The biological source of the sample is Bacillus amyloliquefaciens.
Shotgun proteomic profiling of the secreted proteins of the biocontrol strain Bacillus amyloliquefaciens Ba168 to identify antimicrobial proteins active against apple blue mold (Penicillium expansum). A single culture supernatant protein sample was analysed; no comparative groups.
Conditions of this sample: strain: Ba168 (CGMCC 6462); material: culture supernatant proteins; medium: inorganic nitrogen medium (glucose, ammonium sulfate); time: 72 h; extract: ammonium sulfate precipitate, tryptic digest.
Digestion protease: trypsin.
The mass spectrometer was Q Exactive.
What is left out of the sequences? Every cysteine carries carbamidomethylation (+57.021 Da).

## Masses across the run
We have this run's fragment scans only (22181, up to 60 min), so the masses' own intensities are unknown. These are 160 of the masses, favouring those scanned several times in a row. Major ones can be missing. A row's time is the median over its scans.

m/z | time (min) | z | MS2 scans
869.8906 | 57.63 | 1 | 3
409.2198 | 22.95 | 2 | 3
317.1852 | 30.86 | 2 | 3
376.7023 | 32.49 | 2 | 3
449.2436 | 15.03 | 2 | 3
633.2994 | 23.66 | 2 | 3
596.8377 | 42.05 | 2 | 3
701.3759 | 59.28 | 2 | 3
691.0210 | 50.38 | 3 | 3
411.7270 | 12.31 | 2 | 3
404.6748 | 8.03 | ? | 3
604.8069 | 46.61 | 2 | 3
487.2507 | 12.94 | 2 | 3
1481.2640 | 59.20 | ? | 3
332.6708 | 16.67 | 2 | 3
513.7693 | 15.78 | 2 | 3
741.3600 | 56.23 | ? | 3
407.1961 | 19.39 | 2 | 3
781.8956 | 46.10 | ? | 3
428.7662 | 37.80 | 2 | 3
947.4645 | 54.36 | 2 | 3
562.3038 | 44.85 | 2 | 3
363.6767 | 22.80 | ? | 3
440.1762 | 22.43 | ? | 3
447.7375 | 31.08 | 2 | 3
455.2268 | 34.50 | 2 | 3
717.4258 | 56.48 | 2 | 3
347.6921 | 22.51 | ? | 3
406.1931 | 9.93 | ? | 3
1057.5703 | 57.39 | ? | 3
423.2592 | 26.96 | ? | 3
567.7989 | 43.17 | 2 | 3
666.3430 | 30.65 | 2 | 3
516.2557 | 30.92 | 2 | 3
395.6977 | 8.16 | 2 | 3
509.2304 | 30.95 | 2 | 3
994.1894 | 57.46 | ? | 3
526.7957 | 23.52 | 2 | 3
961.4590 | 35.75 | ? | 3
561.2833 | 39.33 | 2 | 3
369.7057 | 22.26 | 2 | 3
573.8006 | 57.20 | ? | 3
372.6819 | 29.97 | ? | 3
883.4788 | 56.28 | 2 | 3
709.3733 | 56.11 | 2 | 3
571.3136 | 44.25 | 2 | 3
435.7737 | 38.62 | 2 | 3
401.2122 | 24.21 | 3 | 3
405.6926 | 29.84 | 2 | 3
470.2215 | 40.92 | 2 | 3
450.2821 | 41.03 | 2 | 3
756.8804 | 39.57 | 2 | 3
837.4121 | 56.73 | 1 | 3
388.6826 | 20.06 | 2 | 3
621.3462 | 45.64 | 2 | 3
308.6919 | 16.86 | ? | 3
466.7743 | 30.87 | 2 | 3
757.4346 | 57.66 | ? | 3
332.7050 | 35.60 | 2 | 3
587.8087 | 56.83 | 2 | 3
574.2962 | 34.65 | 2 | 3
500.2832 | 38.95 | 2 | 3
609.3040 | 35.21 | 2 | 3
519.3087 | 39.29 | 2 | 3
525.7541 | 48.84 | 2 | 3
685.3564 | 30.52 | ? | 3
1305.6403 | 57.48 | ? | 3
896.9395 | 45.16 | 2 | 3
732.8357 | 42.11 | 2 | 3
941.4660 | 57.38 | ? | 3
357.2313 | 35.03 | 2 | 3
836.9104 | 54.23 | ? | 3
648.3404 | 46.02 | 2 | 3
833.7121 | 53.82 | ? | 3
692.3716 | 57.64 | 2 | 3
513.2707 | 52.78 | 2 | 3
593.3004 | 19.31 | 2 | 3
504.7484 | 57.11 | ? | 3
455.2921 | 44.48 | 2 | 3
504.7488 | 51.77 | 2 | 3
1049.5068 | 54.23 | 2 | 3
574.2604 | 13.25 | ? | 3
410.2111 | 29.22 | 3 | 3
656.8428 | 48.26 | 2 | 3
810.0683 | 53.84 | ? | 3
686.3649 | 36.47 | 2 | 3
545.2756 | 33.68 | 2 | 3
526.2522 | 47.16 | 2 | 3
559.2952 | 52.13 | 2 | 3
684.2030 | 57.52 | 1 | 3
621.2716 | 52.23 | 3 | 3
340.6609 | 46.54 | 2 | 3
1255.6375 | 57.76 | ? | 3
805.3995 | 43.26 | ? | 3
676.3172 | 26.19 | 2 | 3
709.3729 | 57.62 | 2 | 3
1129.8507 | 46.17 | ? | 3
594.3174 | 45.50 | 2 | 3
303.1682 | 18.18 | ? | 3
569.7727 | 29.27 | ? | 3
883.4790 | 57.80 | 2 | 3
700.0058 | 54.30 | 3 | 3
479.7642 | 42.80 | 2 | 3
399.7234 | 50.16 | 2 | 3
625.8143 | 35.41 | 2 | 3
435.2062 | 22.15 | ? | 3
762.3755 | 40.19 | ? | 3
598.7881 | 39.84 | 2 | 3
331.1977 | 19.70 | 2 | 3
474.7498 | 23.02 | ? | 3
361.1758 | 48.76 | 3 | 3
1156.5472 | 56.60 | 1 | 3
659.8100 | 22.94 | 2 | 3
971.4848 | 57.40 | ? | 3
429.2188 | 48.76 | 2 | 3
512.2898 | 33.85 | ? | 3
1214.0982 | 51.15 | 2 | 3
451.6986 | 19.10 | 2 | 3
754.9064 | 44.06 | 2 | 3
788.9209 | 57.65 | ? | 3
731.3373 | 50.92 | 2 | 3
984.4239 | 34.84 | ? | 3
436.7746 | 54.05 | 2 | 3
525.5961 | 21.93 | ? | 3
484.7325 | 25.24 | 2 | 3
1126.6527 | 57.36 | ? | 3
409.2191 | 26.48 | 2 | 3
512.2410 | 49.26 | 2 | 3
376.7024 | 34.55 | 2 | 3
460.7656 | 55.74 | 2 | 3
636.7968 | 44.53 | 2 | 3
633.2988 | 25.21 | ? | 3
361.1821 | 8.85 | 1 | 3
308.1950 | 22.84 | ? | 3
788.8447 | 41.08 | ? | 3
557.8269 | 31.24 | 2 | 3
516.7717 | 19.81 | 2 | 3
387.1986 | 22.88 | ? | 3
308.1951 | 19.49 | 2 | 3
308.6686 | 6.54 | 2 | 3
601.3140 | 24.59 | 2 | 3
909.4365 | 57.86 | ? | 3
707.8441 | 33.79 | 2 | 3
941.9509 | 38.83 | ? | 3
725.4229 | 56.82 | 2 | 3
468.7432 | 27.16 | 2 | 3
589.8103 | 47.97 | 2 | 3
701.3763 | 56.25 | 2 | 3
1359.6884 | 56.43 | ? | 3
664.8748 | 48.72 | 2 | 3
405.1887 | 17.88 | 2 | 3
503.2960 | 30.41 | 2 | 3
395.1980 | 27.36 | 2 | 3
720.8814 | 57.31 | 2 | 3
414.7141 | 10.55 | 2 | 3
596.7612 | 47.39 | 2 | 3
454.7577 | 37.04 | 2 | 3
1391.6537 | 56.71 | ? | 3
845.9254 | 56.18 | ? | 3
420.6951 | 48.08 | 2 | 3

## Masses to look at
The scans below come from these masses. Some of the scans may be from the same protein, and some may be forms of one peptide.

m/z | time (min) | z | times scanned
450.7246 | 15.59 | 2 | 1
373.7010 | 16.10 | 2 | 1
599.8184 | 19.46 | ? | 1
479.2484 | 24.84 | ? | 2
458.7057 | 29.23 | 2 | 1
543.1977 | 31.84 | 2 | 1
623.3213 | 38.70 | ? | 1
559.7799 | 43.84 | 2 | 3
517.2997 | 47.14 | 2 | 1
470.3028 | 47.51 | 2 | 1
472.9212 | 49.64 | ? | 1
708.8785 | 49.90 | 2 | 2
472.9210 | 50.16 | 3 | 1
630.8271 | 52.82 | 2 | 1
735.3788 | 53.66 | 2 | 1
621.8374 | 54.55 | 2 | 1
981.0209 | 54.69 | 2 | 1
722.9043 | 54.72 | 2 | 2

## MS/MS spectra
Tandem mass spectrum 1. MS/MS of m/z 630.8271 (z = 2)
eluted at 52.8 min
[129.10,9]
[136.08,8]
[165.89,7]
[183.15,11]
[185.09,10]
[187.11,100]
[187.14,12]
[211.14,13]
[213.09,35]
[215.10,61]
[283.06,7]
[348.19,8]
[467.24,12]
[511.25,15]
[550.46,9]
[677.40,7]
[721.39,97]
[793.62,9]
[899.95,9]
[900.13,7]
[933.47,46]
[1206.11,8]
Assigned peaks: 348.19 = y3 | 511.25 = y4 | 721.39 = y6 | 933.47 = y8 | 467.24 = y8^2+ | 215.10 = b2 | 129.10 = y1-H2O | 187.11 = a2 | 183.15 = int LP-CO | 185.09 = int PD-CO | 211.14 = int LP | 213.09 = int PD | 136.08 = Y immonium
Likeliest peptide: DVLPDPLYNSK [99%]
From: Small ribosomal subunit protein uS7 (rpsG, A0A0D7XKA8)

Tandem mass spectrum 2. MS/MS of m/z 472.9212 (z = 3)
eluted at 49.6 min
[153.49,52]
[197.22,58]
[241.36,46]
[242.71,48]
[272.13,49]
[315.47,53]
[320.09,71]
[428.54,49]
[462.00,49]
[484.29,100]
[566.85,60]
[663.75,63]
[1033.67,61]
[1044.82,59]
Assigned peaks: 272.13 = b2 | 484.29 = b4
Likeliest peptide: RDVLPDPLYNSK [60%]
From: Small ribosomal subunit protein uS7 (rpsG, A0A0D7XKA8), if the peptide is right

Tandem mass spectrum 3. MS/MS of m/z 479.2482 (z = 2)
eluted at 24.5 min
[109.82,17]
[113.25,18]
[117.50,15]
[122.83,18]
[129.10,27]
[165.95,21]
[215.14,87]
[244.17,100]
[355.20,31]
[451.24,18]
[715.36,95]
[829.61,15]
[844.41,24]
Assigned peaks: 244.17 = y2 | 715.36 = y6 | 844.41 = y7 | 129.10 = y1-H2O | 355.20 = y3-H2O | 215.14 = a2
Likeliest peptide: IENIDEPK [90%]
From: 2,3-butanediol dehydrogenase (PV946_18810, A0AAP3YID9)

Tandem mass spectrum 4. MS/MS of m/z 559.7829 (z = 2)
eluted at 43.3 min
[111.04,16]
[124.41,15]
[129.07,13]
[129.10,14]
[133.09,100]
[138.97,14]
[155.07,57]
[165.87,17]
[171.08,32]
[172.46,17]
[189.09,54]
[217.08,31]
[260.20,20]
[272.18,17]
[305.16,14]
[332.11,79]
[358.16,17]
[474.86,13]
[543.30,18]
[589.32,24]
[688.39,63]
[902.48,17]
Assigned peaks: 589.32 = y5 | 688.39 = y6 | 902.48 = y8 | 217.08 = b2 | 332.11 = b3 | 129.10 = y1-H2O | 189.09 = a2 | 358.16 = int VEE
Likeliest peptide: TDDVVEEIAK [90%]
From: 2,3-butanediol dehydrogenase (PV946_18810, A0AAP3YID9)

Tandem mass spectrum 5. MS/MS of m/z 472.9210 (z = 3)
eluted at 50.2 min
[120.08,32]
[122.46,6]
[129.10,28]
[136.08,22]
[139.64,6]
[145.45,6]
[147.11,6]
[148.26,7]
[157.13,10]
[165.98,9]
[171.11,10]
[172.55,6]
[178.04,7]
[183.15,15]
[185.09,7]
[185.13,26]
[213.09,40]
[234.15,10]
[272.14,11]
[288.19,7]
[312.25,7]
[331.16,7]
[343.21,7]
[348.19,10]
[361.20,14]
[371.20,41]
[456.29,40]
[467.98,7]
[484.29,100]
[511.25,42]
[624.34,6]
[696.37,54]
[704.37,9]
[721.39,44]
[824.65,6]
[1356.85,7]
Compared with scan 1, this peptide measures about 156.10 Da heavier. Shared peaks include scan 1's y3, y4 and y6. Moved by the same mass: scan 1's b2 to 371.20 (b3 here).
Assigned peaks: 147.11 = y1 | 234.15 = y2 | 348.19 = y3 | 511.25 = y4 | 624.34 = y5 | 721.39 = y6 | 361.20 = y6^2+ | 272.14 = b2 | 371.20 = b3 | 484.29 = b4 | 696.37 = b6 | 129.10 = y1-H2O | 331.16 = y3-NH3 | 343.21 = a3 | 456.29 = a4 | 185.09 = int PD-CO | 213.09 = int PD | 136.08 = Y immonium
Likeliest peptide: RDVLPDPLYNSK [99%]
From: Small ribosomal subunit protein uS7 (rpsG, A0A0D7XKA8)

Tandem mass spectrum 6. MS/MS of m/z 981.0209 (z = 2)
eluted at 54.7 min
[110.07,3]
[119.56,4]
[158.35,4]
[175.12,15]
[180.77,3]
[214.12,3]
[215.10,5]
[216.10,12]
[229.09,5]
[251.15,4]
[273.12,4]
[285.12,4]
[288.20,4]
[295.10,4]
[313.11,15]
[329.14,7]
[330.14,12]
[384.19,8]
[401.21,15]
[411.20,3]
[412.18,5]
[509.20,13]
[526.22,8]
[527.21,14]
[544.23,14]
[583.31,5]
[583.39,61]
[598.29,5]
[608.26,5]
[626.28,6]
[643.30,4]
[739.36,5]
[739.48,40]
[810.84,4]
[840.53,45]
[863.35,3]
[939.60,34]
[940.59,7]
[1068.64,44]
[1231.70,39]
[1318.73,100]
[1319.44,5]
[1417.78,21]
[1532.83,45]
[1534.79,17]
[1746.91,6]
Assigned peaks: 175.12 = y1 | 288.20 = y2 | 583.39 = y5 | 739.48 = y7 | 840.53 = y8 | 939.60 = y9 | 1068.64 = y10 | 1231.70 = y11 | 1318.73 = y12 | 1532.83 = y14 | 216.10 = b2 | 273.12 = b3 | 330.14 = b4 | 544.23 = b6 | 643.30 = b7 | 313.11 = b4-NH3 | 411.20 = b5-H2O | 412.18 = b5-NH3 | 526.22 = b6-H2O | 527.21 = b6-NH3 | 626.28 = b7-NH3 | 214.12 = int GGV | 215.10 = int VD | 229.09 = int NGG | 329.14 = int GGVD
Likeliest peptide: TNGGVDVSYEVTGVPVVLR [98%]
From: 2,3-butanediol dehydrogenase (PV946_18810, A0AAP3YID9)

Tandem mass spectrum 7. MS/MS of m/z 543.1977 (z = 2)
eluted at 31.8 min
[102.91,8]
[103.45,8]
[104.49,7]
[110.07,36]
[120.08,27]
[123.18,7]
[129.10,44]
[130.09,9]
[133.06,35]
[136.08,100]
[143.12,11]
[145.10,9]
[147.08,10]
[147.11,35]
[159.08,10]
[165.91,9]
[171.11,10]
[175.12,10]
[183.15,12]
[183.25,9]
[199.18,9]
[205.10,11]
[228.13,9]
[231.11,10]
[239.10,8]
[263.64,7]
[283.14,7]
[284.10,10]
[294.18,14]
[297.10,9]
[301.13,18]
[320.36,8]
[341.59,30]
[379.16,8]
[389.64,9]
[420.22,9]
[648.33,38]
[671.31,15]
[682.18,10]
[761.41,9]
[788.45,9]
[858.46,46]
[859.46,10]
Assigned peaks: no assignments
Likeliest peptide: no confident match

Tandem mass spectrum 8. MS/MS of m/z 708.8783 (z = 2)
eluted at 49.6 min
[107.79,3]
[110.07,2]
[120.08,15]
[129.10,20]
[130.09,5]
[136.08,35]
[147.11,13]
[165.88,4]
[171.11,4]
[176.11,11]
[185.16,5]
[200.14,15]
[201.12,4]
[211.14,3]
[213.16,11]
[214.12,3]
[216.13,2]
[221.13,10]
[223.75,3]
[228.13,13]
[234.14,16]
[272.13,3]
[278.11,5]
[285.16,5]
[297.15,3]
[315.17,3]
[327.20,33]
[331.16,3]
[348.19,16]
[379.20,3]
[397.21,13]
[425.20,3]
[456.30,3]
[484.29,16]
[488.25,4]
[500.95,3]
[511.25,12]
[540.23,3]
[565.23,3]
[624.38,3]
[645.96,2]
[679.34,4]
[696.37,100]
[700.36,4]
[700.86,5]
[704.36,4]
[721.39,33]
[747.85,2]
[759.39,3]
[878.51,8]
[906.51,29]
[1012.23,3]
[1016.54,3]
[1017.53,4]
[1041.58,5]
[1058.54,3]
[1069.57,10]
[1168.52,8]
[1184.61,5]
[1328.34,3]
The same neutral mass as scan 5, at another charge. Recurring here: that scan's b2, b4, b6, y1, y2, y3, y4 and y6.
Assigned peaks: 147.11 = y1 | 234.14 = y2 | 348.19 = y3 | 511.25 = y4 | 721.39 = y6 | 272.13 = b2 | 484.29 = b4 | 696.37 = b6 | 397.21 = b7^2+ | 906.51 = b8 | 1069.57 = b9 | 129.10 = y1-H2O | 130.09 = y1-NH3 | 216.13 = y2-H2O | 331.16 = y3-NH3 | 704.36 = y6-NH3 | 679.34 = b6-NH3 | 878.51 = a8 | 1041.58 = a9 | 700.36 = precursor-NH3^2+ | 185.16 = int VL-CO | 211.14 = int LP | 213.16 = int VL | 278.11 = int YN | 488.25 = int PLYN | 136.08 = Y immonium | 700.86 = precursor-NH3^2+ 13C
Likeliest peptide: RDVLPDPLYNSK [99%]
From: Small ribosomal subunit protein uS7 (rpsG, A0A0D7XKA8)

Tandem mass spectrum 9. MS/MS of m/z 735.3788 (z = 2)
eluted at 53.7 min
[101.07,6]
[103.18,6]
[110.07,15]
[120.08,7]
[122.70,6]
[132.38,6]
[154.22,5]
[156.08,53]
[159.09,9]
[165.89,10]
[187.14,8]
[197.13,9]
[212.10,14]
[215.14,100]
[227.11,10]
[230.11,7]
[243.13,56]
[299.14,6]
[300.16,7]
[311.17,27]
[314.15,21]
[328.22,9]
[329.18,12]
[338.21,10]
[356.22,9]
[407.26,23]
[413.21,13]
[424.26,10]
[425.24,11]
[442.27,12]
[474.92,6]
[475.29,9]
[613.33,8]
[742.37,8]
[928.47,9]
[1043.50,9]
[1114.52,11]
Assigned peaks: no assignments
Likeliest peptide: unidentified

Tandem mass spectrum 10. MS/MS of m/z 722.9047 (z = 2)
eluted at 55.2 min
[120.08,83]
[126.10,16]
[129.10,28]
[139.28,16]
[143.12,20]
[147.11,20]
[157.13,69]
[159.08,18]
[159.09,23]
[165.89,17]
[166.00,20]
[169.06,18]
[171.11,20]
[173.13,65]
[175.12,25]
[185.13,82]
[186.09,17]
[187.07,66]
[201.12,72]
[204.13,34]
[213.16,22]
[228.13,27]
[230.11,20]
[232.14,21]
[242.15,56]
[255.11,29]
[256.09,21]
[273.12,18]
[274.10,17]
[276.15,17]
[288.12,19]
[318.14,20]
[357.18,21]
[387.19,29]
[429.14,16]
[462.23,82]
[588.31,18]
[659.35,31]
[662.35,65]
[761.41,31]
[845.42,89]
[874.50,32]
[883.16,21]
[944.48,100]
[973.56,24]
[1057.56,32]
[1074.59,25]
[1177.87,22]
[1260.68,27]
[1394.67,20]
Assigned peaks: 147.11 = y1 | 276.15 = y2 | 462.23 = y3 | 662.35 = y5 | 761.41 = y6 | 874.50 = y7 | 973.56 = y8 | 1260.68 = y11 | 185.13 = b2 | 242.15 = b3 | 129.10 = y1-H2O | 157.13 = a2 | 288.12 = int GET | 159.09 = W immonium
Likeliest peptide: IAGETVIVSIWEK [99%]
From: 2,3-butanediol dehydrogenase (PV946_18810, A0AAP3YID9)

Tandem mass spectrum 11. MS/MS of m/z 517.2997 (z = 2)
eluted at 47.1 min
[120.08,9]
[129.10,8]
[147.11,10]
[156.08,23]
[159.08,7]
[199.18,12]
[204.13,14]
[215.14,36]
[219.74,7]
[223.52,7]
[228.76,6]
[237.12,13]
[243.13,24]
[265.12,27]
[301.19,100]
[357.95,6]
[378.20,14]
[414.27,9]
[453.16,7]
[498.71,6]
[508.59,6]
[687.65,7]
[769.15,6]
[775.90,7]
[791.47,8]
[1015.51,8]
Assigned peaks: 147.11 = y1 | 204.13 = y2 | 301.19 = y3 | 414.27 = y4 | 791.47 = y7 | 243.13 = b2 | 129.10 = y1-H2O | 215.14 = a2 | 237.12 = int TY-CO | 265.12 = int TY | 378.20 = int TYI
Likeliest peptide: LETYIIPGK [99%]
From: Aspartate 1-decarboxylase (panD, A0A9Q3LD18)

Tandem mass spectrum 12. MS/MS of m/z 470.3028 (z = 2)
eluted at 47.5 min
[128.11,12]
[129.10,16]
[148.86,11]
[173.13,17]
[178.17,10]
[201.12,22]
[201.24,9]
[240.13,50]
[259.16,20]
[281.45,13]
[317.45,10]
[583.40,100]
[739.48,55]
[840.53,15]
Relative to scan 6, this peptide measures about 1021.44 Da lighter. Shared peaks include scan 6's y5, y7 and y8.
Assigned peaks: 583.40 = y5 | 739.48 = y7 | 840.53 = y8 | 201.12 = b2 | 240.13 = b3-H2O | 173.13 = a2
Likeliest peptide: VTGVPVVLR [85%]
From: 2,3-butanediol dehydrogenase (PV946_18810, A0AAP3YID9)

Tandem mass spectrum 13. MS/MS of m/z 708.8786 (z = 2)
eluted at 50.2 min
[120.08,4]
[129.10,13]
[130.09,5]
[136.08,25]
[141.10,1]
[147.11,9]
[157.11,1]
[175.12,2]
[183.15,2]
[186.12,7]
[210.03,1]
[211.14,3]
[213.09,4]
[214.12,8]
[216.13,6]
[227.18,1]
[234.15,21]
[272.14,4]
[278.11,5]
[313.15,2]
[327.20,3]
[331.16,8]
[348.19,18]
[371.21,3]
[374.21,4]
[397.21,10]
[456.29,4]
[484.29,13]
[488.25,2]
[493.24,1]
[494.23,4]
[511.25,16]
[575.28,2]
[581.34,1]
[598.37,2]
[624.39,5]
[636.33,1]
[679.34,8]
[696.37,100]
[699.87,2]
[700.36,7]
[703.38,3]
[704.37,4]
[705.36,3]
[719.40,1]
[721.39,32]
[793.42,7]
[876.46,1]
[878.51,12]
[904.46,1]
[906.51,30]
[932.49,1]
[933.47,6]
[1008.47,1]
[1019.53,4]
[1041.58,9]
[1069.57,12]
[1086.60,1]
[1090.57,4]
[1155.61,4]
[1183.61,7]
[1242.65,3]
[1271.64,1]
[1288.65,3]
The same precursor as scan 8. Recurring here: scan 8's b7^2+, b8, b9, y1, y2, y3, y4 and y6.
Assigned peaks: 147.11 = y1 | 234.15 = y2 | 348.19 = y3 | 511.25 = y4 | 721.39 = y6 | 933.47 = y8 | 272.14 = b2 | 371.21 = b3 | 484.29 = b4 | 581.34 = b5 | 696.37 = b6 | 793.42 = b7 | 397.21 = b7^2+ | 906.51 = b8 | 1069.57 = b9 | 1183.61 = b10 | 129.10 = y1-H2O | 130.09 = y1-NH3 | 216.13 = y2-H2O | 331.16 = y3-NH3 | 493.24 = y4-H2O | 494.23 = y4-NH3 | 703.38 = y6-H2O | 704.37 = y6-NH3 | 1242.65 = y11-H2O | 679.34 = b6-NH3 | 456.29 = a4 | 878.51 = a8 | 1041.58 = a9 | 1155.61 = a10 | 699.87 = precursor-H2O^2+ | 700.36 = precursor-NH3^2+ | 183.15 = int LP-CO | 211.14 = int LP | 213.09 = int PD | 278.11 = int YN | 374.21 = int PLY | 488.25 = int PLYN | 575.28 = int PLYNS | 136.08 = Y immonium
Likeliest peptide: RDVLPDPLYNSK [99%]
From: Small ribosomal subunit protein uS7 (rpsG, A0A0D7XKA8)

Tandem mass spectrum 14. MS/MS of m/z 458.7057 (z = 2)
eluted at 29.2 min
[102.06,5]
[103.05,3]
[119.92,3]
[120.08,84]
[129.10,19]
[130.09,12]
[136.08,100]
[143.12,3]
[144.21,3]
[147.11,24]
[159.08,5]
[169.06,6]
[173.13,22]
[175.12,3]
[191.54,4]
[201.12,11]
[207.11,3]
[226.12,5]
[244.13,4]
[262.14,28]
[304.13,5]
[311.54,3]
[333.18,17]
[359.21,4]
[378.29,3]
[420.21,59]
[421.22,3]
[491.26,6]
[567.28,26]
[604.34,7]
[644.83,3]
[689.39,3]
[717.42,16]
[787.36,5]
Assigned peaks: 147.11 = y1 | 262.14 = y2 | 333.18 = y3 | 420.21 = y4 | 567.28 = y5 | 787.36 = y7 | 129.10 = y1-H2O | 130.09 = y1-NH3 | 244.13 = y2-H2O | 169.06 = b2-H2O | 102.06 = a1 | 159.08 = a2 | 120.08 = F immonium | 136.08 = Y immonium
Likeliest peptide: EGYFSADK [99%]
From: 2,3-butanediol dehydrogenase (PV946_18810, A0AAP3YID9)

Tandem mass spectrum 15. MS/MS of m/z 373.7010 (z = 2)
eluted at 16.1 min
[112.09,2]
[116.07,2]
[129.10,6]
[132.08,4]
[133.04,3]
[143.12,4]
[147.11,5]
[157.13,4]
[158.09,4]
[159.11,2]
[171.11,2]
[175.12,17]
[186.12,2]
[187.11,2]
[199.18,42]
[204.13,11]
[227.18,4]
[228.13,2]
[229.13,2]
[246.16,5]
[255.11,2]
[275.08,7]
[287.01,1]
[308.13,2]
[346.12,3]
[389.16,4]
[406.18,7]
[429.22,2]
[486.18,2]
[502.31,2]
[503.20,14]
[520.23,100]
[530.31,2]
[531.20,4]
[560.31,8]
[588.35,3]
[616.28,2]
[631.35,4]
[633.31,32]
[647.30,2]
Assigned peaks: 175.12 = y1 | 246.16 = y2 | 633.31 = y6 | 171.11 = b2 | 228.13 = b3 | 158.09 = y1-NH3 | 229.13 = y2-NH3 | 616.28 = y6-NH3 | 143.12 = a2 | 112.09 = R-NH3 immonium
Likeliest peptide: LGGWSAR [70%]
From: MMPL family transporter (PV946_15120, A0AAP3YH58), if the peptide is right

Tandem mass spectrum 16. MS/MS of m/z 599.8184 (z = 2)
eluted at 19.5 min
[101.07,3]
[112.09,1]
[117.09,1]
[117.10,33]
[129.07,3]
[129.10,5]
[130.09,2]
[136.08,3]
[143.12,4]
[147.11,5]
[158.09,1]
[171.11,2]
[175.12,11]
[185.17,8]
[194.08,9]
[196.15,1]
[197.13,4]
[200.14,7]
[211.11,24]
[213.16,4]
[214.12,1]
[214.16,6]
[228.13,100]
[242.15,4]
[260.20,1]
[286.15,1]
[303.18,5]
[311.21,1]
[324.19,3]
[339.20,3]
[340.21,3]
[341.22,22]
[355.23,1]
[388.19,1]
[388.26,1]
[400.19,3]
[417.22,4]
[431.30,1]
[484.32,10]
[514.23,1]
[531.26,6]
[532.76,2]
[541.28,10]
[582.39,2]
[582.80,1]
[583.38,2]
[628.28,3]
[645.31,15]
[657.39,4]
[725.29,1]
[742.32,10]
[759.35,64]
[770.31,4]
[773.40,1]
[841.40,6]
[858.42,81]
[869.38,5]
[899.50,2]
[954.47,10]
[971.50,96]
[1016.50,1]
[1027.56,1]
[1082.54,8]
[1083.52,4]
Assigned peaks: 175.12 = y1 | 303.18 = y3 | 417.22 = y4 | 531.26 = y5 | 645.31 = y6 | 759.35 = y7 | 858.42 = y8 | 971.50 = y9 | 228.13 = b2 | 341.22 = b3 | 158.09 = y1-NH3 | 286.15 = y3-NH3 | 400.19 = y4-NH3 | 628.28 = y6-NH3 | 742.32 = y7-NH3 | 841.40 = y8-NH3 | 954.47 = y9-NH3 | 1082.54 = y10-NH3 | 211.11 = b2-NH3 | 324.19 = b3-NH3 | 200.14 = a2 | 129.07 = int GA | 185.17 = int IV-CO | 213.16 = int IV | 214.12 = int VN | 214.16 = int QI-CO | 242.15 = int QI | 101.07 = Q immonium | 112.09 = R-NH3 immonium
Likeliest peptide: VQIVNNNNGAR [99%]
From: Aspartate 1-decarboxylase (panD, A0A9Q3LD18)

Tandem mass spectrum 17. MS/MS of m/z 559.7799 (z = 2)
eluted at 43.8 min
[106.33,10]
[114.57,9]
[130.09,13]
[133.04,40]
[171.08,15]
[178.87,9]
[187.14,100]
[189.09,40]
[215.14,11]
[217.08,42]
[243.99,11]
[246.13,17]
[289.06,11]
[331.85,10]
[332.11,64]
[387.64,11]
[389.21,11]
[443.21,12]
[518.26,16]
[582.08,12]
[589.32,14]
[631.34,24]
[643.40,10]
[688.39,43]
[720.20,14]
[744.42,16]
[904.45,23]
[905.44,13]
The same precursor as scan 4. Shared peaks include that scan's b2, b3, y5 and y6.
Assigned peaks: 589.32 = y5 | 688.39 = y6 | 217.08 = b2 | 332.11 = b3 | 130.09 = y1-NH3 | 189.09 = a2 | 443.21 = int DVVE
Likeliest peptide: TDDVVEEIAK [90%]
From: 2,3-butanediol dehydrogenase (PV946_18810, A0AAP3YID9)

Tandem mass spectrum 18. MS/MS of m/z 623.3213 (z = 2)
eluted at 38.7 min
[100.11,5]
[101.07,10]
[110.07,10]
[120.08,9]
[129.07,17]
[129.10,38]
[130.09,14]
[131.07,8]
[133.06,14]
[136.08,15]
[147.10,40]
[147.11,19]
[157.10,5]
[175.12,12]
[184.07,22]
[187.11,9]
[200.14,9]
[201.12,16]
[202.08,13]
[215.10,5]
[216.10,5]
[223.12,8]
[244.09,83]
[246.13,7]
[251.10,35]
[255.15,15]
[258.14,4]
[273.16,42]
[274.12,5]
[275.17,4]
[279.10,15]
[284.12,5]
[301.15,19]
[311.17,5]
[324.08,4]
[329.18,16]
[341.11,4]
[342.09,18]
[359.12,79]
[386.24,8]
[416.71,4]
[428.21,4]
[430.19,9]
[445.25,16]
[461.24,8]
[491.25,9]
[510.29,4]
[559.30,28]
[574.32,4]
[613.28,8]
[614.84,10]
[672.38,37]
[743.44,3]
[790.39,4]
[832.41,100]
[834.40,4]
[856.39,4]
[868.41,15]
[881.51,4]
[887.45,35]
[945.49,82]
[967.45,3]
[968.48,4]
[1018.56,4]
Assigned peaks: 175.12 = y1 | 445.25 = y5 | 559.30 = y6 | 672.38 = y7 | 832.41 = y8 | 416.71 = y8^2+ | 945.49 = y9 | 202.08 = b3 | 301.15 = b4 | 184.07 = b3-H2O | 273.16 = a4
Likeliest peptide: GSGVICLNGAAAR [99%]
From: Aspartate 1-decarboxylase (panD, A0A9Q3LD18)

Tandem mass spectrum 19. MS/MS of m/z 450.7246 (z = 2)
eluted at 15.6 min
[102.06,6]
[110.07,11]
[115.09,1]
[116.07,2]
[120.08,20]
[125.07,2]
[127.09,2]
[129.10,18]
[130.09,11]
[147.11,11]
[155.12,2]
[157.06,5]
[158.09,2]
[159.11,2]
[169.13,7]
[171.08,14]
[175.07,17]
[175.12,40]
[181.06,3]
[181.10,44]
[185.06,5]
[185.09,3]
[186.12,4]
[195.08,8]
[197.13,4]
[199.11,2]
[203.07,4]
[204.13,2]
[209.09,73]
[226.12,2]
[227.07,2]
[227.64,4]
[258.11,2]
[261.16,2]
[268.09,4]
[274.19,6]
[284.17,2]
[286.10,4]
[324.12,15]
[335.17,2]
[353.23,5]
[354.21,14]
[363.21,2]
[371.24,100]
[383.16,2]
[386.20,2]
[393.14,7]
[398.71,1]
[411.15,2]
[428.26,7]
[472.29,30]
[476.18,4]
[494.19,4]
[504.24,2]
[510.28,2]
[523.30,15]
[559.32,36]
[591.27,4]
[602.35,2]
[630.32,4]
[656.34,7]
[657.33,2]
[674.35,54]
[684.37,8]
Assigned peaks: 175.12 = y1 | 274.19 = y2 | 371.24 = y3 | 472.29 = y4 | 559.32 = y5 | 674.35 = y6 | 386.20 = y7^2+ | 158.09 = y1-NH3 | 353.23 = y3-H2O | 354.21 = y3-NH3 | 227.64 = y4-H2O^2+ | 656.34 = y6-H2O | 209.09 = b2-H2O | 324.12 = b3-H2O | 411.15 = b4-H2O | 102.06 = a1 | 199.11 = a2 | 169.13 = int PV-CO | 175.07 = int DS-CO | 185.06 = int DS-H2O | 197.13 = int PV | 203.07 = int DS
Likeliest peptide: EPDSTPVR [99%]
From: DEAD-box ATP-dependent RNA helicase CshA (cshA, A0AAP7T9X0)

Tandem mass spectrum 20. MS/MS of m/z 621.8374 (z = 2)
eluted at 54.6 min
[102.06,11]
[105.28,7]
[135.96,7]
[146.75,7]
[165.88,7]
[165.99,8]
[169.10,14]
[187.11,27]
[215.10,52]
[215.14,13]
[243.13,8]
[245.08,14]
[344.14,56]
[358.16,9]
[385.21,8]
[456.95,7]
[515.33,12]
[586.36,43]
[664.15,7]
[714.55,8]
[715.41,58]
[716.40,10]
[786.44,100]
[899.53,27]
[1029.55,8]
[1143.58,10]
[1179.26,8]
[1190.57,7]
Assigned peaks: 515.33 = y4 | 586.36 = y5 | 715.41 = y6 | 786.44 = y7 | 899.53 = y8 | 1143.58 = y10 | 215.10 = b2 | 344.14 = b3 | 385.21 = y3-NH3 | 187.11 = a2 | 215.14 = int EL-CO | 243.13 = int EL | 245.08 = int DE | 358.16 = int DEL | 102.06 = E immonium
Likeliest peptide: VDELAEALNLR [99%]
From: DEAD-box ATP-dependent RNA helicase CshA (cshA, A0AAP7T9X0)

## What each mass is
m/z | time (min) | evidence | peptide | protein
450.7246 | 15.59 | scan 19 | EPDSTPVR | cshA
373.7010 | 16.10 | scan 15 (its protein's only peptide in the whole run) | LGGWSAR (uncertain) | MMPL family transporter (A0AAP3YH58), if the peptide is right (rests on one peptide)
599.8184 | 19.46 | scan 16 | VQIVNNNNGAR | panD
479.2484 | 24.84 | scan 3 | IENIDEPK | 2,3-butanediol dehydrogenase (A0AAP3YID9)
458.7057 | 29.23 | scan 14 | EGYFSADK | 2,3-butanediol dehydrogenase (A0AAP3YID9)
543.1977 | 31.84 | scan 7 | unlabelled | -
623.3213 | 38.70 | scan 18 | GSGVICLNGAAAR | panD
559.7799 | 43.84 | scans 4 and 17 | TDDVVEEIAK | 2,3-butanediol dehydrogenase (A0AAP3YID9)
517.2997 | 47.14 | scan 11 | LETYIIPGK | panD
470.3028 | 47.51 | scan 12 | VTGVPVVLR | 2,3-butanediol dehydrogenase (A0AAP3YID9)
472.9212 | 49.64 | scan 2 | RDVLPDPLYNSK (uncertain) | rpsG, if the peptide is right
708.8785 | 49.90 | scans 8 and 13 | RDVLPDPLYNSK | rpsG
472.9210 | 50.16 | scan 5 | RDVLPDPLYNSK | rpsG
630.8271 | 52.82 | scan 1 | DVLPDPLYNSK | rpsG
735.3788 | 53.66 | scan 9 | unlabelled | -
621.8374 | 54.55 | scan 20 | VDELAEALNLR | cshA
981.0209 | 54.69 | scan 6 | TNGGVDVSYEVTGVPVVLR | 2,3-butanediol dehydrogenase (A0AAP3YID9)
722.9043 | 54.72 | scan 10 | IAGETVIVSIWEK | 2,3-butanediol dehydrogenase (A0AAP3YID9)

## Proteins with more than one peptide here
- Scans 1, 5, 8 and 13: 2 peptides of Small ribosomal subunit protein uS7 (rpsG, A0A0D7XKA8). These scans cover residues 10-21 of its 156 residues. Scan 2 may belong here too.
- Scans 3, 4, 6, 10, 12, 14 and 17: 6 peptides of 2,3-butanediol dehydrogenase (PV946_18810, A0AAP3YID9). These scans cover residues 14-21, 222-231, 233-251, 259-271 and 306-313 of its 346 residues.
- Scans 11, 16 and 18: 3 peptides of Aspartate 1-decarboxylase (panD, A0A9Q3LD18). These scans cover residues 44-63 and 65-77 of its 127 residues.
- Scans 19 and 20: 2 peptides of DEAD-box ATP-dependent RNA helicase CshA (cshA, A0AAP7T9X0). These scans cover residues 254-264 and 426-433 of its 494 residues.